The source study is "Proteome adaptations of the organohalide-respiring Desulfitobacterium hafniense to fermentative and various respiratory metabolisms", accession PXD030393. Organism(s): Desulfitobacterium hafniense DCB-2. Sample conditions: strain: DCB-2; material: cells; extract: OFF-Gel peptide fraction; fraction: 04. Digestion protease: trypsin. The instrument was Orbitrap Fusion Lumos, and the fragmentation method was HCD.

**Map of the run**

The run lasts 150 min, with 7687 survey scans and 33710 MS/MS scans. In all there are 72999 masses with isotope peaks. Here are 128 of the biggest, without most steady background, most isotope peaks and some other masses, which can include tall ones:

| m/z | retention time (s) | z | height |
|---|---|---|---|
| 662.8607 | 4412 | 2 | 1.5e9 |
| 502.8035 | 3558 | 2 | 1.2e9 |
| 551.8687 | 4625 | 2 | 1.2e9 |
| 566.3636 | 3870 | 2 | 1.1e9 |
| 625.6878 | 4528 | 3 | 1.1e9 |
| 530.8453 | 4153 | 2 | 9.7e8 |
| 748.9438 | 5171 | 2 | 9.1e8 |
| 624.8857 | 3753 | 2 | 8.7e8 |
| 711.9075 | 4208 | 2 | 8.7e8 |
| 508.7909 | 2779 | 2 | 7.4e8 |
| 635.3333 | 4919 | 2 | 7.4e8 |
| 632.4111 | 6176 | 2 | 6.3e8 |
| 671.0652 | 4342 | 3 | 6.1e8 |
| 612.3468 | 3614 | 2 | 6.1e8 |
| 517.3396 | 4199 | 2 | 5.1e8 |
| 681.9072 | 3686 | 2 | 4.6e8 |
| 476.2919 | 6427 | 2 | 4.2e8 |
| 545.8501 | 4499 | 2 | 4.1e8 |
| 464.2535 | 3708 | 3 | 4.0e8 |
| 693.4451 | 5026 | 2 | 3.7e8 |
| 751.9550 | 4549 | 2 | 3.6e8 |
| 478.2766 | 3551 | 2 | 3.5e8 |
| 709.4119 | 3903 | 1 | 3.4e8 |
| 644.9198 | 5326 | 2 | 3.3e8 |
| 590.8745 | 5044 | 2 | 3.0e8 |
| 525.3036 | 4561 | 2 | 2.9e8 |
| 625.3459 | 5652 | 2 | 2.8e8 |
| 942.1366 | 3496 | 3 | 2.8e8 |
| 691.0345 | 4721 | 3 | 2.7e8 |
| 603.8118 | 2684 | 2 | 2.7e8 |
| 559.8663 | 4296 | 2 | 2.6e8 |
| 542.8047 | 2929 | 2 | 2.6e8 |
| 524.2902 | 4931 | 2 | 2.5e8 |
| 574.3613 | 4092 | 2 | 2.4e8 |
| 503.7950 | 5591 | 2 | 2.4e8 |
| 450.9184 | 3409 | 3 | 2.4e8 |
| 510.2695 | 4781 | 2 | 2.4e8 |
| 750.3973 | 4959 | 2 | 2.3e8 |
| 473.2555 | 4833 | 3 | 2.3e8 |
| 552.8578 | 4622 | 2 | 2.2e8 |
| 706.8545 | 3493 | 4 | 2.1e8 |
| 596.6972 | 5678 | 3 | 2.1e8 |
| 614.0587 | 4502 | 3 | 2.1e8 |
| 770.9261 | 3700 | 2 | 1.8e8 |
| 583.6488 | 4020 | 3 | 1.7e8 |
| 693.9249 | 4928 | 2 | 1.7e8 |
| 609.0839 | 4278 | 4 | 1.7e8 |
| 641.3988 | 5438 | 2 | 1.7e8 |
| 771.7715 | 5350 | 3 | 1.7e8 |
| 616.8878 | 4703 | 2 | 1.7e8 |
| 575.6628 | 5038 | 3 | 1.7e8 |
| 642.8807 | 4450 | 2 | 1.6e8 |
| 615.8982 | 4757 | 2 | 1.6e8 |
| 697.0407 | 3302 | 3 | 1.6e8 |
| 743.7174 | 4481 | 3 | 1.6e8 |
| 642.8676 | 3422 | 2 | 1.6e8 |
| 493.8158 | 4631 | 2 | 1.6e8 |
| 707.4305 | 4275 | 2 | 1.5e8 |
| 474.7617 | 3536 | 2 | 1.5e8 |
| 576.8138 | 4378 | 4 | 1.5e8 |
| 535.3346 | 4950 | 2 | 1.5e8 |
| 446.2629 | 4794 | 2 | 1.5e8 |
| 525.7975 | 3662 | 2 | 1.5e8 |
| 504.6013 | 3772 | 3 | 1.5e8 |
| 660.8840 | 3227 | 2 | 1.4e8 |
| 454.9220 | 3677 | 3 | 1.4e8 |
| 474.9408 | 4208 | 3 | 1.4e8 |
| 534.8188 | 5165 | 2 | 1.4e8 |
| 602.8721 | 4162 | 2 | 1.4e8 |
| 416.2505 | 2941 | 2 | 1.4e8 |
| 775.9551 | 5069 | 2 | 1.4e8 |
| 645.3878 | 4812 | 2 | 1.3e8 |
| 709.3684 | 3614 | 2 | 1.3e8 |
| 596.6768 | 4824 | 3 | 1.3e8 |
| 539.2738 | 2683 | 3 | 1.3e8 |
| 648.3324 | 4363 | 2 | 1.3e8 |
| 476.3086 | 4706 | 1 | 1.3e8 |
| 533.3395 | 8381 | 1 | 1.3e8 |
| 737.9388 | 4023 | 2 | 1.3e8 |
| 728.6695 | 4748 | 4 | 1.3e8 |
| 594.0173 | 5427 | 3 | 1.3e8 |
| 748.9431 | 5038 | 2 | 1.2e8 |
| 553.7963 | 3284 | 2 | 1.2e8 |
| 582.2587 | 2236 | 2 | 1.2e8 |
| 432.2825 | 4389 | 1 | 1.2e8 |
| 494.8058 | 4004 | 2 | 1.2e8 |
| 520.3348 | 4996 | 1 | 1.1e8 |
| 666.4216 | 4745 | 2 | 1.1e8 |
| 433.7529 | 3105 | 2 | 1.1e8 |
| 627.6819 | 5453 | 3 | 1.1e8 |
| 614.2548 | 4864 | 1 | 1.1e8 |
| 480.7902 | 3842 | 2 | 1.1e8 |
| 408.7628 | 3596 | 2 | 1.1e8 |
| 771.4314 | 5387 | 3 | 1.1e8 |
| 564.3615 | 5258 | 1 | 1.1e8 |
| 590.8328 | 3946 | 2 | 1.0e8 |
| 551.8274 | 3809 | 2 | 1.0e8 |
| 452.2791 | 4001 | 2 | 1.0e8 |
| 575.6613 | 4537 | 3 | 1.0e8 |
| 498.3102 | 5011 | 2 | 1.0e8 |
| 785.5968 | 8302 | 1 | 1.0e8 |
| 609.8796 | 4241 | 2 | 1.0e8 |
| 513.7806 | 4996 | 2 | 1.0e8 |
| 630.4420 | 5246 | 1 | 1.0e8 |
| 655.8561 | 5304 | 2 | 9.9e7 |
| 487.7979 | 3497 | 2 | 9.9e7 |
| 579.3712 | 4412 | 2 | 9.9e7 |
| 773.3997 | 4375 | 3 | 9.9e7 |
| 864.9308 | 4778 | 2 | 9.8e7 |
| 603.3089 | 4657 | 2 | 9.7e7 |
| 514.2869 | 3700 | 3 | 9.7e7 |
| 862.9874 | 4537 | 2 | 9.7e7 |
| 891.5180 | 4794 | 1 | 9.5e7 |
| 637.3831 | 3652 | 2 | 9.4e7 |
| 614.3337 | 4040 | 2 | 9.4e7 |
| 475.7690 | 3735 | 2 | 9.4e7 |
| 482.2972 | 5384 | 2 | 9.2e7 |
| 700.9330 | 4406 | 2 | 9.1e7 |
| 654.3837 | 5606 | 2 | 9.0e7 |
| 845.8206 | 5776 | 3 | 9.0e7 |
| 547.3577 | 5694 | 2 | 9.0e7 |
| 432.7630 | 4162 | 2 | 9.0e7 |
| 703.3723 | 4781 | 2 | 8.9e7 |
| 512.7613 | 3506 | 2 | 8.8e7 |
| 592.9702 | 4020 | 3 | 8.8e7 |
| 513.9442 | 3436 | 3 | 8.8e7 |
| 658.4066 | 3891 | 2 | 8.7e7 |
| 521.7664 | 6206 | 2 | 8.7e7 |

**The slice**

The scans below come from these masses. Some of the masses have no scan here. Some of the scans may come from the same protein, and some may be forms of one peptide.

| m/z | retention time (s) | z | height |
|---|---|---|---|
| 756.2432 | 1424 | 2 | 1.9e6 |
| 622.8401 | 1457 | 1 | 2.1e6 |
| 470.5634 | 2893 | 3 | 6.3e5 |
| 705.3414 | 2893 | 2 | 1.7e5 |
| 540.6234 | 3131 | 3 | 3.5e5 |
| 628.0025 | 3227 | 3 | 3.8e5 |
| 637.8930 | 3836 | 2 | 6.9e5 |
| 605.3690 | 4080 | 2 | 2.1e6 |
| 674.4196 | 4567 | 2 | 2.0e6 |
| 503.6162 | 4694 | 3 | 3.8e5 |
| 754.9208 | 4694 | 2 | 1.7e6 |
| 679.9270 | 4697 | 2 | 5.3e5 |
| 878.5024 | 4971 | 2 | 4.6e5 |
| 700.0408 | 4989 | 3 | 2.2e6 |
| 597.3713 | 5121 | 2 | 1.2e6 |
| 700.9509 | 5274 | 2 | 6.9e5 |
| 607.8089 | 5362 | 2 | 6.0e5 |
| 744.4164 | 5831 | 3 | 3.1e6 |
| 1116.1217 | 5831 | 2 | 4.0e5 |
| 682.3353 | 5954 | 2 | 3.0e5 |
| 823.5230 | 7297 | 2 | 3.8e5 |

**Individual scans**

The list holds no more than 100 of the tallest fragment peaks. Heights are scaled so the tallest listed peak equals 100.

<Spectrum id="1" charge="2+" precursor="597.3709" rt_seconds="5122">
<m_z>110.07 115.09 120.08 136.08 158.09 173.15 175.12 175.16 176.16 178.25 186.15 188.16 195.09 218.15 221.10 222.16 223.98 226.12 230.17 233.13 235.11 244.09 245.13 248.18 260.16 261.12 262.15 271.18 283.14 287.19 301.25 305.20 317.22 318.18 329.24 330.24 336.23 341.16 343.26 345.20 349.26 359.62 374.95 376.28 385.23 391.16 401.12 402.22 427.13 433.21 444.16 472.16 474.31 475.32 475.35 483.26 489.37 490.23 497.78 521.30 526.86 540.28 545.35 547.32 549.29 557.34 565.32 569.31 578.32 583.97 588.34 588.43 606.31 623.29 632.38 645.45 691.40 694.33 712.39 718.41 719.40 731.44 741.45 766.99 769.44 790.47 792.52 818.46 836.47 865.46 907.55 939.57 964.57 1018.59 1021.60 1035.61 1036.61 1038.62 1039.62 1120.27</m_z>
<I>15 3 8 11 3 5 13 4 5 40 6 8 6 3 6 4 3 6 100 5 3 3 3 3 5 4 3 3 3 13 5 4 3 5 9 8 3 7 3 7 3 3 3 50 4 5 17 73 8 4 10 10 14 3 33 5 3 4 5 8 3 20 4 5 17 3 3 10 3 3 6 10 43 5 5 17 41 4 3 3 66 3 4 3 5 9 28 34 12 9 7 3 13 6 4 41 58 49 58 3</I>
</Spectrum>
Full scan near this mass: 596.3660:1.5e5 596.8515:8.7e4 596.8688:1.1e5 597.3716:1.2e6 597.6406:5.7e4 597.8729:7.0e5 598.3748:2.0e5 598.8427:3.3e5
Ion assignments: y1 = 376.28; y2 = 475.35; y3 = 588.43; y4 = 645.45; y5 = 792.52; y6 = 907.55; b1 = 287.19; b2 = 402.22; b3 = 549.29; b4 = 606.31; b5 = 719.40; b6 = 818.46; a3 = 521.30; a4 = 578.32; a5 = 691.40; a6 = 790.47; int(FGL) = 318.18; int(DFGL) = 433.21; immonium F = 120.08; cleaved tag = 230.17
Match: (+229.16)-GDFGLVK(+229.16), probability 99%

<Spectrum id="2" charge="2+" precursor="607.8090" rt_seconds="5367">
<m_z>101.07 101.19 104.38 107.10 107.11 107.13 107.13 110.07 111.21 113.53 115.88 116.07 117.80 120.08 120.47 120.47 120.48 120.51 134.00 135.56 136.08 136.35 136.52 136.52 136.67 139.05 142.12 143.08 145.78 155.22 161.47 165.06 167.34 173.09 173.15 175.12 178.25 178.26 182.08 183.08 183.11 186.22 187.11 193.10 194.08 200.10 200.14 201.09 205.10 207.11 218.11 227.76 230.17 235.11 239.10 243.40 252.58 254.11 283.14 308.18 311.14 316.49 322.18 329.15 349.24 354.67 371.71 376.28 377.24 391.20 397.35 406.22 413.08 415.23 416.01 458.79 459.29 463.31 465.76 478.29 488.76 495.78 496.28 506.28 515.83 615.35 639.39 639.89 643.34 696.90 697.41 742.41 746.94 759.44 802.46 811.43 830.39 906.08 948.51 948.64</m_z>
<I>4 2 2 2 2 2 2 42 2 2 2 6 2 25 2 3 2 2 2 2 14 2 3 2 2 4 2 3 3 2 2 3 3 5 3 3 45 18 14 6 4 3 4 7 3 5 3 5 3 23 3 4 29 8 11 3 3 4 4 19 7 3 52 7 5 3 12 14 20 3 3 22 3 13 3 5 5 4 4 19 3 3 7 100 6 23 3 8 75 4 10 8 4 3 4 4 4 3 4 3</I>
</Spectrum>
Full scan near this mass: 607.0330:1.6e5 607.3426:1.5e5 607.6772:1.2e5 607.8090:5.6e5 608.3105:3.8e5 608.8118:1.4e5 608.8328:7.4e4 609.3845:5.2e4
Ion assignments: y1 = 182.08; y2 = 239.10; b1 = 377.24; b2 = 506.28; b3 = 643.34; b4 = 742.41; b4++ = 371.71; b5++ = 415.23; b6++ = 488.76; b5-H2O = 811.43; b5-H2O++ = 406.22; a1 = 349.24; a2 = 478.29; a3 = 615.35; int(VS) = 187.11; int(FG) = 205.10; int(SF-CO) = 207.11; int(SF) = 235.11; int(VSFG) = 391.20; immonium H = 110.07; immonium F = 120.08; immonium Y = 136.08; cleaved tag = 230.17
Match: (+229.16)-FEHVSFGY, probability 99%

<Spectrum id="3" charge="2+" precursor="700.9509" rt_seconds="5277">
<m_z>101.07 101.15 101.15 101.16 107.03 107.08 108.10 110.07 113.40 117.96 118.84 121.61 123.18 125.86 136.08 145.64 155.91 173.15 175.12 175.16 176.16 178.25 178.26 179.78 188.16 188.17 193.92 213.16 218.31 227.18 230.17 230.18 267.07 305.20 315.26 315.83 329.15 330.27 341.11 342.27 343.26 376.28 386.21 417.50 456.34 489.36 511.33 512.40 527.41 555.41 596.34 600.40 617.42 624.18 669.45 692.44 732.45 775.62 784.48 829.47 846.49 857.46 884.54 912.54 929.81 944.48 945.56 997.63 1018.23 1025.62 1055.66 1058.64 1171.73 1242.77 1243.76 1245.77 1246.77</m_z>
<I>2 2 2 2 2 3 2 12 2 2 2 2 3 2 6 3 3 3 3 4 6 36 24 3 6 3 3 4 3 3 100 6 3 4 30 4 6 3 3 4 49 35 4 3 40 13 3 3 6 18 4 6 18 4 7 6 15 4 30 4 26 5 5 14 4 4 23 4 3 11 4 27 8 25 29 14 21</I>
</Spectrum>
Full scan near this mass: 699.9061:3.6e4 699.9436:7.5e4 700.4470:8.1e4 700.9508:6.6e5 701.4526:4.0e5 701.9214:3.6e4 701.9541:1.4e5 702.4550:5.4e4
Ion assignments: y1 = 376.28; y2 = 489.36; y3 = 617.42; y4 = 732.45; y5 = 846.49; y6 = 945.56; y7 = 1058.64; b1 = 343.26; b2 = 456.34; b3 = 555.41; b4 = 669.45; b5 = 784.48; b6 = 912.54; b7 = 1025.62; y3-NH3 = 600.40; y5-NH3 = 829.47; a1 = 315.26; a3 = 527.41; a6 = 884.54; a7 = 997.63; precursor-NH3++ = 692.44; int(LV) = 213.16; int(VND) = 329.15; immonium Q = 101.07; cleaved tag = 230.17
Match: (+229.16)-ILVNDQLK(+229.16), probability 99%

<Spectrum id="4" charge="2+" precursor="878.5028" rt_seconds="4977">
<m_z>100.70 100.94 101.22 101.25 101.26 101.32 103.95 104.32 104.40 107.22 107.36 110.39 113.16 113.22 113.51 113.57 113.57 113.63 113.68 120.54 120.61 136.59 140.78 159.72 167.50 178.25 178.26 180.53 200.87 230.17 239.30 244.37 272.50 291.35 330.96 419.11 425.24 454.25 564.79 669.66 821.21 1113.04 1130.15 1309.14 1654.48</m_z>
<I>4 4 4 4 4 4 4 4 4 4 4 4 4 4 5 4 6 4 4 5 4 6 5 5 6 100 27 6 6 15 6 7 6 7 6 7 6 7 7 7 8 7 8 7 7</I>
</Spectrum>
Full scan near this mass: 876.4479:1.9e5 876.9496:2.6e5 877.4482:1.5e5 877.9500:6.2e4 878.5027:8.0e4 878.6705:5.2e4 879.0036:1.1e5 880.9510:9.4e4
Ion assignments: no assignments
Match: unassigned

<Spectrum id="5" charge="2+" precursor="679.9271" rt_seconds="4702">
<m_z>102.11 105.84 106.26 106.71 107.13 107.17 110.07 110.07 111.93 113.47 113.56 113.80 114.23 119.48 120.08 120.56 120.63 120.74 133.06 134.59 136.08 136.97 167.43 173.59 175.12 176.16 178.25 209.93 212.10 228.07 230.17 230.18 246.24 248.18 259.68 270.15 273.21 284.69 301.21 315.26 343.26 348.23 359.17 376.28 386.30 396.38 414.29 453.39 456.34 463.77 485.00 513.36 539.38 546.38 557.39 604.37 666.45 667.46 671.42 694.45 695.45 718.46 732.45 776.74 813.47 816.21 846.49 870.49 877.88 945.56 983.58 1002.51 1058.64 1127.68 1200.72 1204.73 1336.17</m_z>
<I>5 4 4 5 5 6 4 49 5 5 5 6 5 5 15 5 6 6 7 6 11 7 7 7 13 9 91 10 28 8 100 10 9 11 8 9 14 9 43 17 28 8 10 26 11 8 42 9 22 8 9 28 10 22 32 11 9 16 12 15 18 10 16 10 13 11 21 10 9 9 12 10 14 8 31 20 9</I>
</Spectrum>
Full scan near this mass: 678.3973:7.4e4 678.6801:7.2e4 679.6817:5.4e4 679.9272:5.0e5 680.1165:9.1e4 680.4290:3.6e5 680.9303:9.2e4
Ion assignments: y1 = 376.28; y3 = 546.38; y5 = 732.45; y6 = 846.49; y7 = 945.56; y8 = 1058.64; b1 = 301.21; b2 = 414.29; b3 = 513.36; b6 = 813.47; b7 = 870.49; b8 = 983.58; a1 = 273.21; a2 = 386.30; precursor-NH3++ = 671.42; cleaved tag = 230.17
Match: (+229.16)-ALVNGEGLK(+229.16), probability 99%

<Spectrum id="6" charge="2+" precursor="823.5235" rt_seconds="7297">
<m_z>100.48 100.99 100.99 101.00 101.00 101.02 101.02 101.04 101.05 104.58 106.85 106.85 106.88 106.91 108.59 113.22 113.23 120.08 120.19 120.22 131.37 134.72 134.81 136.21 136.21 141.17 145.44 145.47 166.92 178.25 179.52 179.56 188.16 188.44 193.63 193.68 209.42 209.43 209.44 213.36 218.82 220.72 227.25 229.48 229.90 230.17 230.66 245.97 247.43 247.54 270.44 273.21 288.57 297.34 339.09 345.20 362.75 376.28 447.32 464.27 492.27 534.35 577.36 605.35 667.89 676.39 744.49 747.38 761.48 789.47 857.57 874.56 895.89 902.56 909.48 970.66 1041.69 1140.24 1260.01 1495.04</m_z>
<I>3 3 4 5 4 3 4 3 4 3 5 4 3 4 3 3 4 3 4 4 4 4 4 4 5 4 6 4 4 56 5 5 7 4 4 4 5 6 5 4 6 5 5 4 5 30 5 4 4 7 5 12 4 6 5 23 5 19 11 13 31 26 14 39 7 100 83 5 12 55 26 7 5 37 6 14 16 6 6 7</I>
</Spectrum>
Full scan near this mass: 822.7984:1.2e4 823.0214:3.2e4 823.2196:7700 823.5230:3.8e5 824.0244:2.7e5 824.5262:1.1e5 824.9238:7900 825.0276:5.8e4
Ion assignments: y1 = 376.28; y2 = 447.32; y3 = 534.35; y5 = 744.49; y6 = 857.57; y7 = 970.66; y8 = 1041.69; b1 = 345.20; b2 = 492.27; b3 = 605.35; b4 = 676.39; b5 = 789.47; b6 = 902.56; a2 = 464.27; a3 = 577.36; a5 = 761.48; a6 = 874.56; immonium F = 120.08; cleaved tag = 230.17
Match: (+229.16)-DFLAILPISAK(+229.16), probability 99%

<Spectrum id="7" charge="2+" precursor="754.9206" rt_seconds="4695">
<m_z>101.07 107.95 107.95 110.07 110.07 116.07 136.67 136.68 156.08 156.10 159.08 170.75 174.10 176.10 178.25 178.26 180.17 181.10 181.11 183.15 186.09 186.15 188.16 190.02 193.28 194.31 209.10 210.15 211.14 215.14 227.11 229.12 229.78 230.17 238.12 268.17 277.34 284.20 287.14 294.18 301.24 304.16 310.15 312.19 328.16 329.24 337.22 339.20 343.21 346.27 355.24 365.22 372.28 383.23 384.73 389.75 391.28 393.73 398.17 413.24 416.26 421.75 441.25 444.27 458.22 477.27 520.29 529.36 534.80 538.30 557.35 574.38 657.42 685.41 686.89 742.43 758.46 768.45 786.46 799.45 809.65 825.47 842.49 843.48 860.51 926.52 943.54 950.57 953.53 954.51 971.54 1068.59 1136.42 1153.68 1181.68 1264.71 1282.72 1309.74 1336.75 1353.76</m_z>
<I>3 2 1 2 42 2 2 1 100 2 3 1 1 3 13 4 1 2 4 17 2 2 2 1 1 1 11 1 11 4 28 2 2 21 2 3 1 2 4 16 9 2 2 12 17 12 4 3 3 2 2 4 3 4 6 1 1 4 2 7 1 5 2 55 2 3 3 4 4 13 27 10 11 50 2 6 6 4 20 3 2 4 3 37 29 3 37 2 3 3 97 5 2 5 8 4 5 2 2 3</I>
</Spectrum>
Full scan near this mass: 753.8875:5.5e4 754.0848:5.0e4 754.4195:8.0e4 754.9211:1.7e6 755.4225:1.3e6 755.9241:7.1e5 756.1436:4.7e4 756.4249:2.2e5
Ion assignments: y1 = 156.08; y2 = 227.11; y3 = 328.16; y4 = 441.25; y5 = 538.30; b1 = 329.24; b2 = 444.27; b3 = 557.35; b4 = 685.41; b5 = 786.46; b6 = 843.48; b7 = 971.54; b8 = 1068.59; b9 = 1181.68; b10 = 1282.72; b11 = 1353.76; y2-H2O = 209.10; y3-H2O = 310.15; y5-H2O = 520.29; b5-H2O = 768.45; b6-H2O = 825.47; b7-H2O = 953.53; b7-NH3 = 954.51; b10-H2O = 1264.71; a1 = 301.24; a3 = 529.36; a4 = 657.42; a5 = 758.46; a7 = 943.54; a9 = 1153.68; int(TG) = 159.08; int(PL-CO) = 183.15; int(GQ) = 186.09; int(PL) = 211.14; int(LT) = 215.14; int(DL) = 229.12; int(QTG) = 287.14; int(PLT-H2O) = 294.18; int(PLT) = 312.19; int(QPL) = 339.20; int(PLTA) = 383.23; int(DLQT) = 458.22; immonium Q = 101.07; immonium H = 110.07; cleaved tag = 230.17
Match: (+229.16)-VDLQTGQPLTAH, probability 99%

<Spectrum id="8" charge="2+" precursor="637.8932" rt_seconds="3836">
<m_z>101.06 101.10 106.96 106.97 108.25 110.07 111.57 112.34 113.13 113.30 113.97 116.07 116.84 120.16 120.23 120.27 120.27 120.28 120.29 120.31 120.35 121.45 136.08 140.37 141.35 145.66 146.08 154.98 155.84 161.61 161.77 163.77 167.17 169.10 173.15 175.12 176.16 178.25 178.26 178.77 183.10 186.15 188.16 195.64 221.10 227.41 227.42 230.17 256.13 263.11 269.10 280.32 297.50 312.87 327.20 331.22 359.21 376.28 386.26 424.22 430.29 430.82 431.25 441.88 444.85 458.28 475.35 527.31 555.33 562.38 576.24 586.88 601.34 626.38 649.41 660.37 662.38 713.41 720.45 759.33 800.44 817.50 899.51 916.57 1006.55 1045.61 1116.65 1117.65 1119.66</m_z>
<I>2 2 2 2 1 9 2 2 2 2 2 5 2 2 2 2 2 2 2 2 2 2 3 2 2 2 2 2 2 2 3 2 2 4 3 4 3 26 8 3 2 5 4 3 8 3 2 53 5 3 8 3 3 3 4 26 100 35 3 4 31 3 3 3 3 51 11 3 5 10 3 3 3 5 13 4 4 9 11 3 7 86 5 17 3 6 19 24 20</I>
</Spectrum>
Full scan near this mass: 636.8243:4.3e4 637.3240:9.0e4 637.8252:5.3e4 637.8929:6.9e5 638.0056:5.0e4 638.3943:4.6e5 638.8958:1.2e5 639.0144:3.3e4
Ion assignments: y1 = 376.28; y2 = 475.35; y3 = 562.38; y4 = 649.41; y5 = 720.45; y6 = 817.50; y7 = 916.57; b1 = 359.21; b2 = 458.28; b3 = 555.33; b4 = 626.38; b5 = 713.41; b6 = 800.44; b7 = 899.51; a1 = 331.22; a2 = 430.29; int(PA) = 169.10; int(PAS) = 256.13; cleaved tag = 230.17
Match: (+229.16)-EVPASSVK(+229.16), probability 99%

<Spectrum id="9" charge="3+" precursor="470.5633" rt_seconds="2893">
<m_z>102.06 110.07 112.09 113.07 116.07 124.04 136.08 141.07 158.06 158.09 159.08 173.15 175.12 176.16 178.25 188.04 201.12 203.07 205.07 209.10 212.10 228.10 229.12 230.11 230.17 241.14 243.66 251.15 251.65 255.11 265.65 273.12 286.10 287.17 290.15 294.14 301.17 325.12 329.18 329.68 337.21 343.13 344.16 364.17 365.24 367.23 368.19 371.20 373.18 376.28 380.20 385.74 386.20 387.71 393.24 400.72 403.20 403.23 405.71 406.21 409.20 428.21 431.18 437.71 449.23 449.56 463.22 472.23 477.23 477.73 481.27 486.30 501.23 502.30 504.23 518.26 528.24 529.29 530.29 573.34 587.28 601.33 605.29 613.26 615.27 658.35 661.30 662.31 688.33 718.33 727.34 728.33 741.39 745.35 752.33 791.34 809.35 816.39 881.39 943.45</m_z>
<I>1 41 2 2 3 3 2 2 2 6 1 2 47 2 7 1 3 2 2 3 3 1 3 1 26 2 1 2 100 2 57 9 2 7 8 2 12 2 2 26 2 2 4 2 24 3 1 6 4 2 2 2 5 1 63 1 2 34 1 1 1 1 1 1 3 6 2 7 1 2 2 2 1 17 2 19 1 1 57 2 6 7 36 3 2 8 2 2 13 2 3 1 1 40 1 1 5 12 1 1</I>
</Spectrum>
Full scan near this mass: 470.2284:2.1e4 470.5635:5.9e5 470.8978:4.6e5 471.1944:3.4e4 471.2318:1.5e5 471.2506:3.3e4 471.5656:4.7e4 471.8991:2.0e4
Ion assignments: y1 = 175.12; y2 = 290.15; y3 = 403.23; y4 = 518.26; y5 = 605.29; y6 = 752.33; y7 = 809.35; b1 = 393.24; b2 = 530.29; b2++ = 265.65; b3 = 601.33; b3++ = 301.17; b4 = 658.35; b4++ = 329.68; b5++ = 403.20; b7++ = 504.23; y1-NH3 = 158.09; y2-NH3 = 273.12; y3-NH3 = 386.20; y4-NH3 = 501.23; y5-H2O = 587.28; y5-H2O++ = 294.14; y6-CH4SO = 688.33; y7-CH4SO = 745.35; y7-H2O = 791.34; y8-CH4SO = 816.39; b5-CH4SO = 741.39; b6-H2O++ = 437.71; b7-CH4SO = 943.45; a1 = 365.24; a2 = 502.30; a3 = 573.34; precursor-CH4SO+++ = 449.23; int(DL-CO) = 201.12; int(SD) = 203.07; int(GM(+15.99)) = 205.07; int(HA) = 209.10; int(DL) = 229.12; int(SDLD) = 431.18; immonium H = 110.07; immonium R-NH3 = 112.09; immonium Y = 136.08; cleaved tag = 230.17
Match: (+229.16)-YHAGM(+15.99)SDLDR, probability 99%

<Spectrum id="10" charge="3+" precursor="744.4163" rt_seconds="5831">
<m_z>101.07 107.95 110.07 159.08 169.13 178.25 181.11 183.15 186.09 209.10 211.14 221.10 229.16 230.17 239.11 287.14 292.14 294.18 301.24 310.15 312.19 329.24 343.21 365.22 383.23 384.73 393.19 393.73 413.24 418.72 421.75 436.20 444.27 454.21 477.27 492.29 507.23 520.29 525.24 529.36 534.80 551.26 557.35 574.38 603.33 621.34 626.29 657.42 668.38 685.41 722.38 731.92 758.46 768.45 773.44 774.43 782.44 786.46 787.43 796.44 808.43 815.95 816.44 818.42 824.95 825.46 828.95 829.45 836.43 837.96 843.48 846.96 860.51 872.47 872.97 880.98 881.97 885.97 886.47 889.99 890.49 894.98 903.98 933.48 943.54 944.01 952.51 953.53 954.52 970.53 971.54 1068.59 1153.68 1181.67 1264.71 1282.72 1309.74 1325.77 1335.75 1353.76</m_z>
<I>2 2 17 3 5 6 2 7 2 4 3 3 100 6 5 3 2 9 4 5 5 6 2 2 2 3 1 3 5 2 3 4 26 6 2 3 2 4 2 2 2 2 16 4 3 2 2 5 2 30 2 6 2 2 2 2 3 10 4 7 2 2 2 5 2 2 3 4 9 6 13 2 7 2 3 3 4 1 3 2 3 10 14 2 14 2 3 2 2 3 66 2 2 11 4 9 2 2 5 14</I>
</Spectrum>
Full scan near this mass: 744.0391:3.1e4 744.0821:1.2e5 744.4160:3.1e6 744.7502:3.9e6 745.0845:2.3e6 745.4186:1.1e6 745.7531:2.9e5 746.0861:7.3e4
Relative to scan 7, this peptide measures about 722.40 Da heavier. Shared peaks include that scan's b4, b5, b6, b7, b8, b9, b10 and b11.
Ion assignments: y2 = 229.16; b1 = 329.24; b2 = 444.27; b3 = 557.35; b4 = 685.41; b5 = 786.46; b6 = 843.48; b7 = 971.54; b8 = 1068.59; b9 = 1181.67; b10 = 1282.72; b11 = 1353.76; b13++ = 796.44; b14++ = 846.96; b15++ = 903.98; b16++ = 952.51; y2-H2O = 211.14; y17-NH3++ = 885.97; b4-NH3 = 668.38; b5-H2O = 768.45; b6-H2O = 825.46; b7-H2O = 953.53; b7-NH3 = 954.52; b10-H2O = 1264.71; b11-H2O = 1335.75; b13-H2O++ = 787.43; b15-H2O++ = 894.98; b16-NH3++ = 944.01; a1 = 301.24; a3 = 529.36; a4 = 657.42; a5 = 758.46; a7 = 943.54; a9 = 1153.68; a11 = 1325.77; int(TG) = 159.08; int(AH-CO) = 181.11; int(GQ) = 186.09; int(AH) = 209.10; int(HT-H2O) = 221.10; int(HT) = 239.11; int(QTG) = 287.14; int(TAH-H2O) = 292.14; int(PVP) = 294.18; int(TAH) = 310.15; int(PLT) = 312.19; int(PLTA) = 383.23; int(HTTN) = 454.21; int(PLTAH) = 520.29; int(PLTAHT) = 621.34; immonium Q = 101.07; immonium H = 110.07; cleaved tag = 230.17; y17-NH3++ iso1 = 886.47
Match: (+229.16)-VDLQTGQPLTAHTTNPVPL, probability 99%

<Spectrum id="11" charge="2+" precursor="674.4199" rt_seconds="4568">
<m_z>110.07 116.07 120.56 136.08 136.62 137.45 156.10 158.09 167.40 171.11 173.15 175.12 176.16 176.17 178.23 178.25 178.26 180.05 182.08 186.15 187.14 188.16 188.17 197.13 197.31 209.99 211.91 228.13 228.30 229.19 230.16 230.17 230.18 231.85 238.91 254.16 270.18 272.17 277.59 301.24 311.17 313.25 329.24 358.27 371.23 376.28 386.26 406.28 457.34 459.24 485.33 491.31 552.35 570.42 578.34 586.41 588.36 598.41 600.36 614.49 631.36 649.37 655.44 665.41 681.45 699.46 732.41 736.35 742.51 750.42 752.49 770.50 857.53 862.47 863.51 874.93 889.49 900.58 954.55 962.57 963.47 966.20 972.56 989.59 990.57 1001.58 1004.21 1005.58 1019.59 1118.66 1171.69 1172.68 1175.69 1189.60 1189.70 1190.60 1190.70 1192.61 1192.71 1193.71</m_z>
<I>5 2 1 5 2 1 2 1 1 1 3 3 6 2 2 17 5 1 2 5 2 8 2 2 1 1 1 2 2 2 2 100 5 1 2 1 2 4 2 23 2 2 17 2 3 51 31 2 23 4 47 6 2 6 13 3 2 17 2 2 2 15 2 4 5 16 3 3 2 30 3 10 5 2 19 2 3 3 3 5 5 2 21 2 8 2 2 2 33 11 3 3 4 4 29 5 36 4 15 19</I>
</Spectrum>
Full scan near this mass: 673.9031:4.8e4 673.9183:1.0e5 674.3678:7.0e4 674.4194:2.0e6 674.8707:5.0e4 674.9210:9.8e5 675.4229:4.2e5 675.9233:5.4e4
Ion assignments: y1 = 376.28; y2 = 491.31; y3 = 578.34; y4 = 649.37; y5 = 750.42; y6 = 863.51; y7 = 962.57; y8 = 1019.59; b1 = 329.24; b2 = 386.26; b3 = 485.33; b4 = 598.41; b5 = 699.46; b6 = 770.50; b7 = 857.53; b8 = 972.56; y4-H2O = 631.36; y5-H2O = 732.41; y8-H2O = 1001.58; b5-H2O = 681.45; b6-H2O = 752.49; b8-H2O = 954.55; a1 = 301.24; a2 = 358.27; a3 = 457.34; a4 = 570.42; a6 = 742.51; precursor-H2O++ = 665.41; int(GVI) = 270.18; int(GVIT) = 371.23; cleaved tag = 230.17
Match: (+229.16)-VGVITASDK(+229.16), probability 99%

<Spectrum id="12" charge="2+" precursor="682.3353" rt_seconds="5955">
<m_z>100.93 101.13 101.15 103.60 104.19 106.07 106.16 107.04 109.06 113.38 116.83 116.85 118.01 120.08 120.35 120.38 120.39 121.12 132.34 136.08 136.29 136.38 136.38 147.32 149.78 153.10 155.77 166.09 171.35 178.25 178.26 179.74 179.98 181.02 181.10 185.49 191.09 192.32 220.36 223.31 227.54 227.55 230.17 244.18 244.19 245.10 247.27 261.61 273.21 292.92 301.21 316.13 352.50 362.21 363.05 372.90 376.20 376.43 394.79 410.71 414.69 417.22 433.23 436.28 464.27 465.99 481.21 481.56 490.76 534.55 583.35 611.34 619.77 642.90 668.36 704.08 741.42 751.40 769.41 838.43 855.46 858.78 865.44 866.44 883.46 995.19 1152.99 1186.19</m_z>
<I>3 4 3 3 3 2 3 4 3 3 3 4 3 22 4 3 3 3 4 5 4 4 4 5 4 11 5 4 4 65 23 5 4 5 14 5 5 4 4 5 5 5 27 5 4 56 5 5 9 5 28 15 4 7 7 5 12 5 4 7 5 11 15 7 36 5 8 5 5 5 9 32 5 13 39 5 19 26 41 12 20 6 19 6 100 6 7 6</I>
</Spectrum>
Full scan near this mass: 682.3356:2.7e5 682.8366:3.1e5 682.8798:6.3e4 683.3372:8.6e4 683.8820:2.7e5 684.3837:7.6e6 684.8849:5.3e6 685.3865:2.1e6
Ion assignments: y1 = 166.09; y4 = 481.21; b1 = 301.21; b2 = 464.27; b3 = 611.34; b4 = 668.36; b5 = 769.41; b6 = 883.46; y4-CH4SO = 417.22; b5-H2O = 751.40; b6-H2O = 865.44; b6-NH3 = 866.44; a1 = 273.21; a2 = 436.28; a3 = 583.35; a5 = 741.42; a6 = 855.46; int(PM(+15.99)) = 245.10; int(PM(+15.99)A) = 316.13; immonium F = 120.08; immonium Y = 136.08; cleaved tag = 230.17
Match: (+229.16)-AYFGTNPM(+15.99)AF, probability 98%

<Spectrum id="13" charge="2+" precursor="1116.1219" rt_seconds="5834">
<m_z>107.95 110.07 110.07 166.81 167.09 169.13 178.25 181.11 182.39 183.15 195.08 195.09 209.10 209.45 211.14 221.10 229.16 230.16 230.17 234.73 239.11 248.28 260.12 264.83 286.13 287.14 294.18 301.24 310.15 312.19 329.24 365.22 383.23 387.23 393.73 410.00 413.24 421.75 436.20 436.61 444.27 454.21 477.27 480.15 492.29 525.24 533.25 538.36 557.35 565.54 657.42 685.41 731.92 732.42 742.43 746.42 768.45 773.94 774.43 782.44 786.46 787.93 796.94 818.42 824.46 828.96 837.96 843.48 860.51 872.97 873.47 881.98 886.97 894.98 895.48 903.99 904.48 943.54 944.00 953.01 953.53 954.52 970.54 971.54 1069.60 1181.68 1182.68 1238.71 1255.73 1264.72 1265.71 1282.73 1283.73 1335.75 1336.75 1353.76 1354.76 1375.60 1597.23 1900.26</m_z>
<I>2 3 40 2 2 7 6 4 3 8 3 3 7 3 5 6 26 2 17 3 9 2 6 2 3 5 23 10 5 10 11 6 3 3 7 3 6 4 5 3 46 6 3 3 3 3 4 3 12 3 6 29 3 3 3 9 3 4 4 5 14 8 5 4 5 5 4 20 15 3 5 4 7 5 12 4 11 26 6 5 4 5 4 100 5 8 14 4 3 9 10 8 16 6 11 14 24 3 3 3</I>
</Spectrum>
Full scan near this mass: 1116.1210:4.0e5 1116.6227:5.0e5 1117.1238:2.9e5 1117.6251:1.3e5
The same neutral mass as scan 10, at another charge and at about the same time. Shared peaks include scan 10's b5, b6, b7, b9, b10, b11, b15++ and y2.
Ion assignments: y2 = 229.16; b1 = 329.24; b2 = 444.27; b3 = 557.35; b4 = 685.41; b5 = 786.46; b6 = 843.48; b7 = 971.54; b9 = 1181.68; b10 = 1282.73; b11 = 1353.76; b15++ = 903.99; y2-H2O = 211.14; b5-H2O = 768.45; b7-H2O = 953.53; b10-H2O = 1264.72; b11-H2O = 1335.75; b15-H2O++ = 894.98; b15-NH3++ = 895.48; b16-NH3++ = 944.00; a1 = 301.24; a4 = 657.42; a7 = 943.54; int(AH-CO) = 181.11; int(AH) = 209.10; int(HT-H2O) = 221.10; int(HT) = 239.11; int(QTG) = 287.14; int(PVP) = 294.18; int(TAH) = 310.15; int(PLT) = 312.19; int(PLTA) = 383.23; int(HTTN) = 454.21; immonium H = 110.07; cleaved tag = 230.17; b7-H2O iso1 = 954.52; b10-H2O iso1 = 1265.71
Match: (+229.16)-VDLQTGQPLTAHTTNPVPL, probability 99%

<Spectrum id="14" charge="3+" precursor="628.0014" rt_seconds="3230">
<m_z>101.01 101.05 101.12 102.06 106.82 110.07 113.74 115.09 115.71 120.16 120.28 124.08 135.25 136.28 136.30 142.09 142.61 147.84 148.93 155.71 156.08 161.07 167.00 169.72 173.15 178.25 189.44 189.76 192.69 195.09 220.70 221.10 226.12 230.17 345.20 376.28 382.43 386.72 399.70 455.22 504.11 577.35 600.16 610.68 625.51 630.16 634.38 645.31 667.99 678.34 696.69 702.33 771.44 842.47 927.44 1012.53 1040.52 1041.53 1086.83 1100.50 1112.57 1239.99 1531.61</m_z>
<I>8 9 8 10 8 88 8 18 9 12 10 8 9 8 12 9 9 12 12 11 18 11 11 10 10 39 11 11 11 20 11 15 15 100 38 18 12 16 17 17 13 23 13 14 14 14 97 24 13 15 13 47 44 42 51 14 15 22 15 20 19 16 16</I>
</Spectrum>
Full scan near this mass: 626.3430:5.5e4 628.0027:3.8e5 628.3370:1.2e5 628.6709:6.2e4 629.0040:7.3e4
Ion assignments: y1 = 376.28; y3 = 577.35; y4 = 634.38; y5 = 771.44; y6 = 842.47; b1 = 345.20; b4 = 645.31; b5 = 702.33; b7 = 927.44; b8 = 1040.52; a8 = 1012.53; immonium E = 102.06; immonium H = 110.07; cleaved tag = 230.17
Match: (+229.16)-N(+0.98)GENGPQLAHGSNK(+229.16), probability 98%

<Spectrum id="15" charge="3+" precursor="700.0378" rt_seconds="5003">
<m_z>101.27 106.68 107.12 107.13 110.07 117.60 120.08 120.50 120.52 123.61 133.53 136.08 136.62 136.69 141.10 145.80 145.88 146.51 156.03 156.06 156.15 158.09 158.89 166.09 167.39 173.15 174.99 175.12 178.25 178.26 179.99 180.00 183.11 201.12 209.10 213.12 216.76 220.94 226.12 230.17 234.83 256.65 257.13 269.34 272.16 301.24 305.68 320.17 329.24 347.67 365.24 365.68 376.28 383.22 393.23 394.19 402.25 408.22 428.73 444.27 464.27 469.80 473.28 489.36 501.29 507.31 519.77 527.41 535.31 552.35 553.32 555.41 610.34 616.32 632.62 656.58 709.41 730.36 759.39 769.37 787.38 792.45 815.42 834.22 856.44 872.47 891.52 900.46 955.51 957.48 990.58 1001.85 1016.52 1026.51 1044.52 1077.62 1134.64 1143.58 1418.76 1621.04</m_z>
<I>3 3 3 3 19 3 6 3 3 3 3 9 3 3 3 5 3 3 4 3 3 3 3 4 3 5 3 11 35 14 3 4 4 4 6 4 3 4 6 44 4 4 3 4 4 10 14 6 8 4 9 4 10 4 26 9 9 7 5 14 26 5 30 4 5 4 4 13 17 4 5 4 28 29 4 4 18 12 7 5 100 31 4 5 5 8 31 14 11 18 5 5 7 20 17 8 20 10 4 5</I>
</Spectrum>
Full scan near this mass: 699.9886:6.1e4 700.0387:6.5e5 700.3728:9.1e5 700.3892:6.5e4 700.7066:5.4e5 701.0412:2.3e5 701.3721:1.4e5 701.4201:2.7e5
Ion assignments: y1 = 175.12; y3 = 402.25; y4 = 473.28; y5 = 610.34; y5++ = 305.68; y6 = 709.41; y7 = 856.44; y7++ = 428.73; y8 = 955.51; b1 = 329.24; b2 = 444.27; b3 = 501.29; b4 = 616.32; b5 = 730.36; b6 = 787.38; b7 = 900.46; b8 = 957.48; b9 = 1044.52; b10 = 1143.58; y1-NH3 = 158.09; y7-CH4SO = 792.45; y8-CH4SO = 891.52; y9-CH4SO = 990.58; y10-CH4SO = 1077.62; y11-CH4SO = 1134.64; b6-H2O = 769.37; b9-H2O = 1026.51; a1 = 301.24; a7 = 872.47; a9 = 1016.52; int(HA) = 209.10; immonium H = 110.07; cleaved tag = 230.17
Match: (+229.16)-VDGDNGLGSVVM(+15.99)VHALNR, probability 99%

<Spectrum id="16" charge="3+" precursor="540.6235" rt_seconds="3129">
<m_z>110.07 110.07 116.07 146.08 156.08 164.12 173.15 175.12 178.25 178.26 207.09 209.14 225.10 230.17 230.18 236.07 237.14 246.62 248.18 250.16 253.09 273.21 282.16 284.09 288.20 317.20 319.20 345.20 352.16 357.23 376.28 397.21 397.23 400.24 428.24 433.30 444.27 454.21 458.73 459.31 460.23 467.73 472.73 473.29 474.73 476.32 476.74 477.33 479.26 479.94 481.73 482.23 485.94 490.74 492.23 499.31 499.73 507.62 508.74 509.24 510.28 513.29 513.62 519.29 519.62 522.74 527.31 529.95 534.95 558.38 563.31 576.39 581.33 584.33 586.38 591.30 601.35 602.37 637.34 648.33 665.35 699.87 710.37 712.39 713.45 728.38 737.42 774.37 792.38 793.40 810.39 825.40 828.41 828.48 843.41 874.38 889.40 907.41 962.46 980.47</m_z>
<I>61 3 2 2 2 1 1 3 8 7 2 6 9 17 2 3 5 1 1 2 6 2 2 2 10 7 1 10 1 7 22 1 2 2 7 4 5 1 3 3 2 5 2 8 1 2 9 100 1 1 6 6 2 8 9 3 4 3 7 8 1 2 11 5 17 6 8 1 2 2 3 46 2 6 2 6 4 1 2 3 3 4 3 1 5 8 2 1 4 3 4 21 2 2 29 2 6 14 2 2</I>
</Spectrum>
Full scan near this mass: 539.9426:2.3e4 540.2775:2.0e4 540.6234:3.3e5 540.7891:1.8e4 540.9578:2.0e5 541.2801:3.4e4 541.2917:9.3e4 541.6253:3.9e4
Ion assignments: y1 = 376.28; y2 = 477.33; y3 = 576.39; y4 = 713.45; y4++ = 357.23; y5 = 828.48; b1 = 345.20; b5 = 792.38; b6 = 907.41; b7++ = 522.74; y2-H2O = 459.31; y3-H2O = 558.38; b5-H2O = 774.37; b6-H2O = 889.40; a1 = 317.20; int(HV-CO) = 209.14; int(DH-CO) = 225.10; int(HV) = 237.14; int(DH) = 253.09; int(DHV) = 352.16; immonium H = 110.07; cleaved tag = 230.17
Match: (+229.16)-DM(+31.99)VGQDHVTK(+229.16), probability 85% or something else, probability 15%

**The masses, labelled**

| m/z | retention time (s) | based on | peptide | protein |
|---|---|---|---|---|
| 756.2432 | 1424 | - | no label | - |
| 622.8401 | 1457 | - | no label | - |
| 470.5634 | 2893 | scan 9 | (+229.16)-YHAGM(+15.99)SDLDR | DNA helicase RecQ (B8FYM8) |
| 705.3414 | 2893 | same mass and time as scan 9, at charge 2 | (+229.16)-YHAGM(+15.99)SDLDR | DNA helicase RecQ (B8FYM8) |
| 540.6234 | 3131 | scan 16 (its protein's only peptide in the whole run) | (+229.16)-DM(+31.99)VGQDHVTK(+229.16) | DNA-directed DNA polymerase (B8FY14) (rests on one peptide) |
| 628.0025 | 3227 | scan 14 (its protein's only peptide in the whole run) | (+229.16)-N(+0.98)GENGPQLAHGSNK(+229.16) | Nitrate reductase gamma subunit (B8G0Q5) (rests on one peptide) |
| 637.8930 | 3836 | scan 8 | (+229.16)-EVPASSVK(+229.16) | Copper-exporting P-type ATPase (B8FRI3) |
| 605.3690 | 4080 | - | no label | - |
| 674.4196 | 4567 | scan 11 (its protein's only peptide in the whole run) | (+229.16)-VGVITASDK(+229.16) | Molybdenum cofactor synthesis domain protein (B8FNT4) (rests on one peptide) |
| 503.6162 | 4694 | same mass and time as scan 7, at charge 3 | (+229.16)-VDLQTGQPLTAH | gpmI |
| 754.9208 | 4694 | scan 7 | (+229.16)-VDLQTGQPLTAH | gpmI |
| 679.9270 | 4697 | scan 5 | (+229.16)-ALVNGEGLK(+229.16) | gpmI |
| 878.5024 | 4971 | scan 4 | no label | - |
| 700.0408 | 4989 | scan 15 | (+229.16)-VDGDNGLGSVVM(+15.99)VHALNR | Malate/L-lactate dehydrogenase (B8FR90) |
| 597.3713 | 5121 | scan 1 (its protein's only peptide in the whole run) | (+229.16)-GDFGLVK(+229.16) | Superoxide dismutase (B8G178) (rests on one peptide) |
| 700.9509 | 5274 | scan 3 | (+229.16)-ILVNDQLK(+229.16) | gpmI |
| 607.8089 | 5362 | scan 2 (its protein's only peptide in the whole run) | (+229.16)-FEHVSFGY | ABC transporter related (B8FRD7) (rests on one peptide) |
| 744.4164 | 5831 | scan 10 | (+229.16)-VDLQTGQPLTAHTTNPVPL | gpmI |
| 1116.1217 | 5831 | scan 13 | (+229.16)-VDLQTGQPLTAHTTNPVPL | gpmI |
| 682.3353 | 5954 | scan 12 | (+229.16)-AYFGTNPM(+15.99)AF | Malate/L-lactate dehydrogenase (B8FR90) |
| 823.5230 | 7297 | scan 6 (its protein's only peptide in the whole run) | (+229.16)-DFLAILPISAK(+229.16) | era (rests on one peptide) |

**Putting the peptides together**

- Scans 3, 5, 7, 10 and 13: 4 peptides of 2,3-bisphosphoglycerate-independent phosphoglycerate mutase (gpmI, B8FXW0). These scans cover residues 202-210 and 449-475 of its 511 residues.
- Scans 12 and 15: 2 peptides of Malate/L-lactate dehydrogenase (Dhaf_1965, B8FR90). These scans cover residues 83-100 and 156-165 of its 349 residues.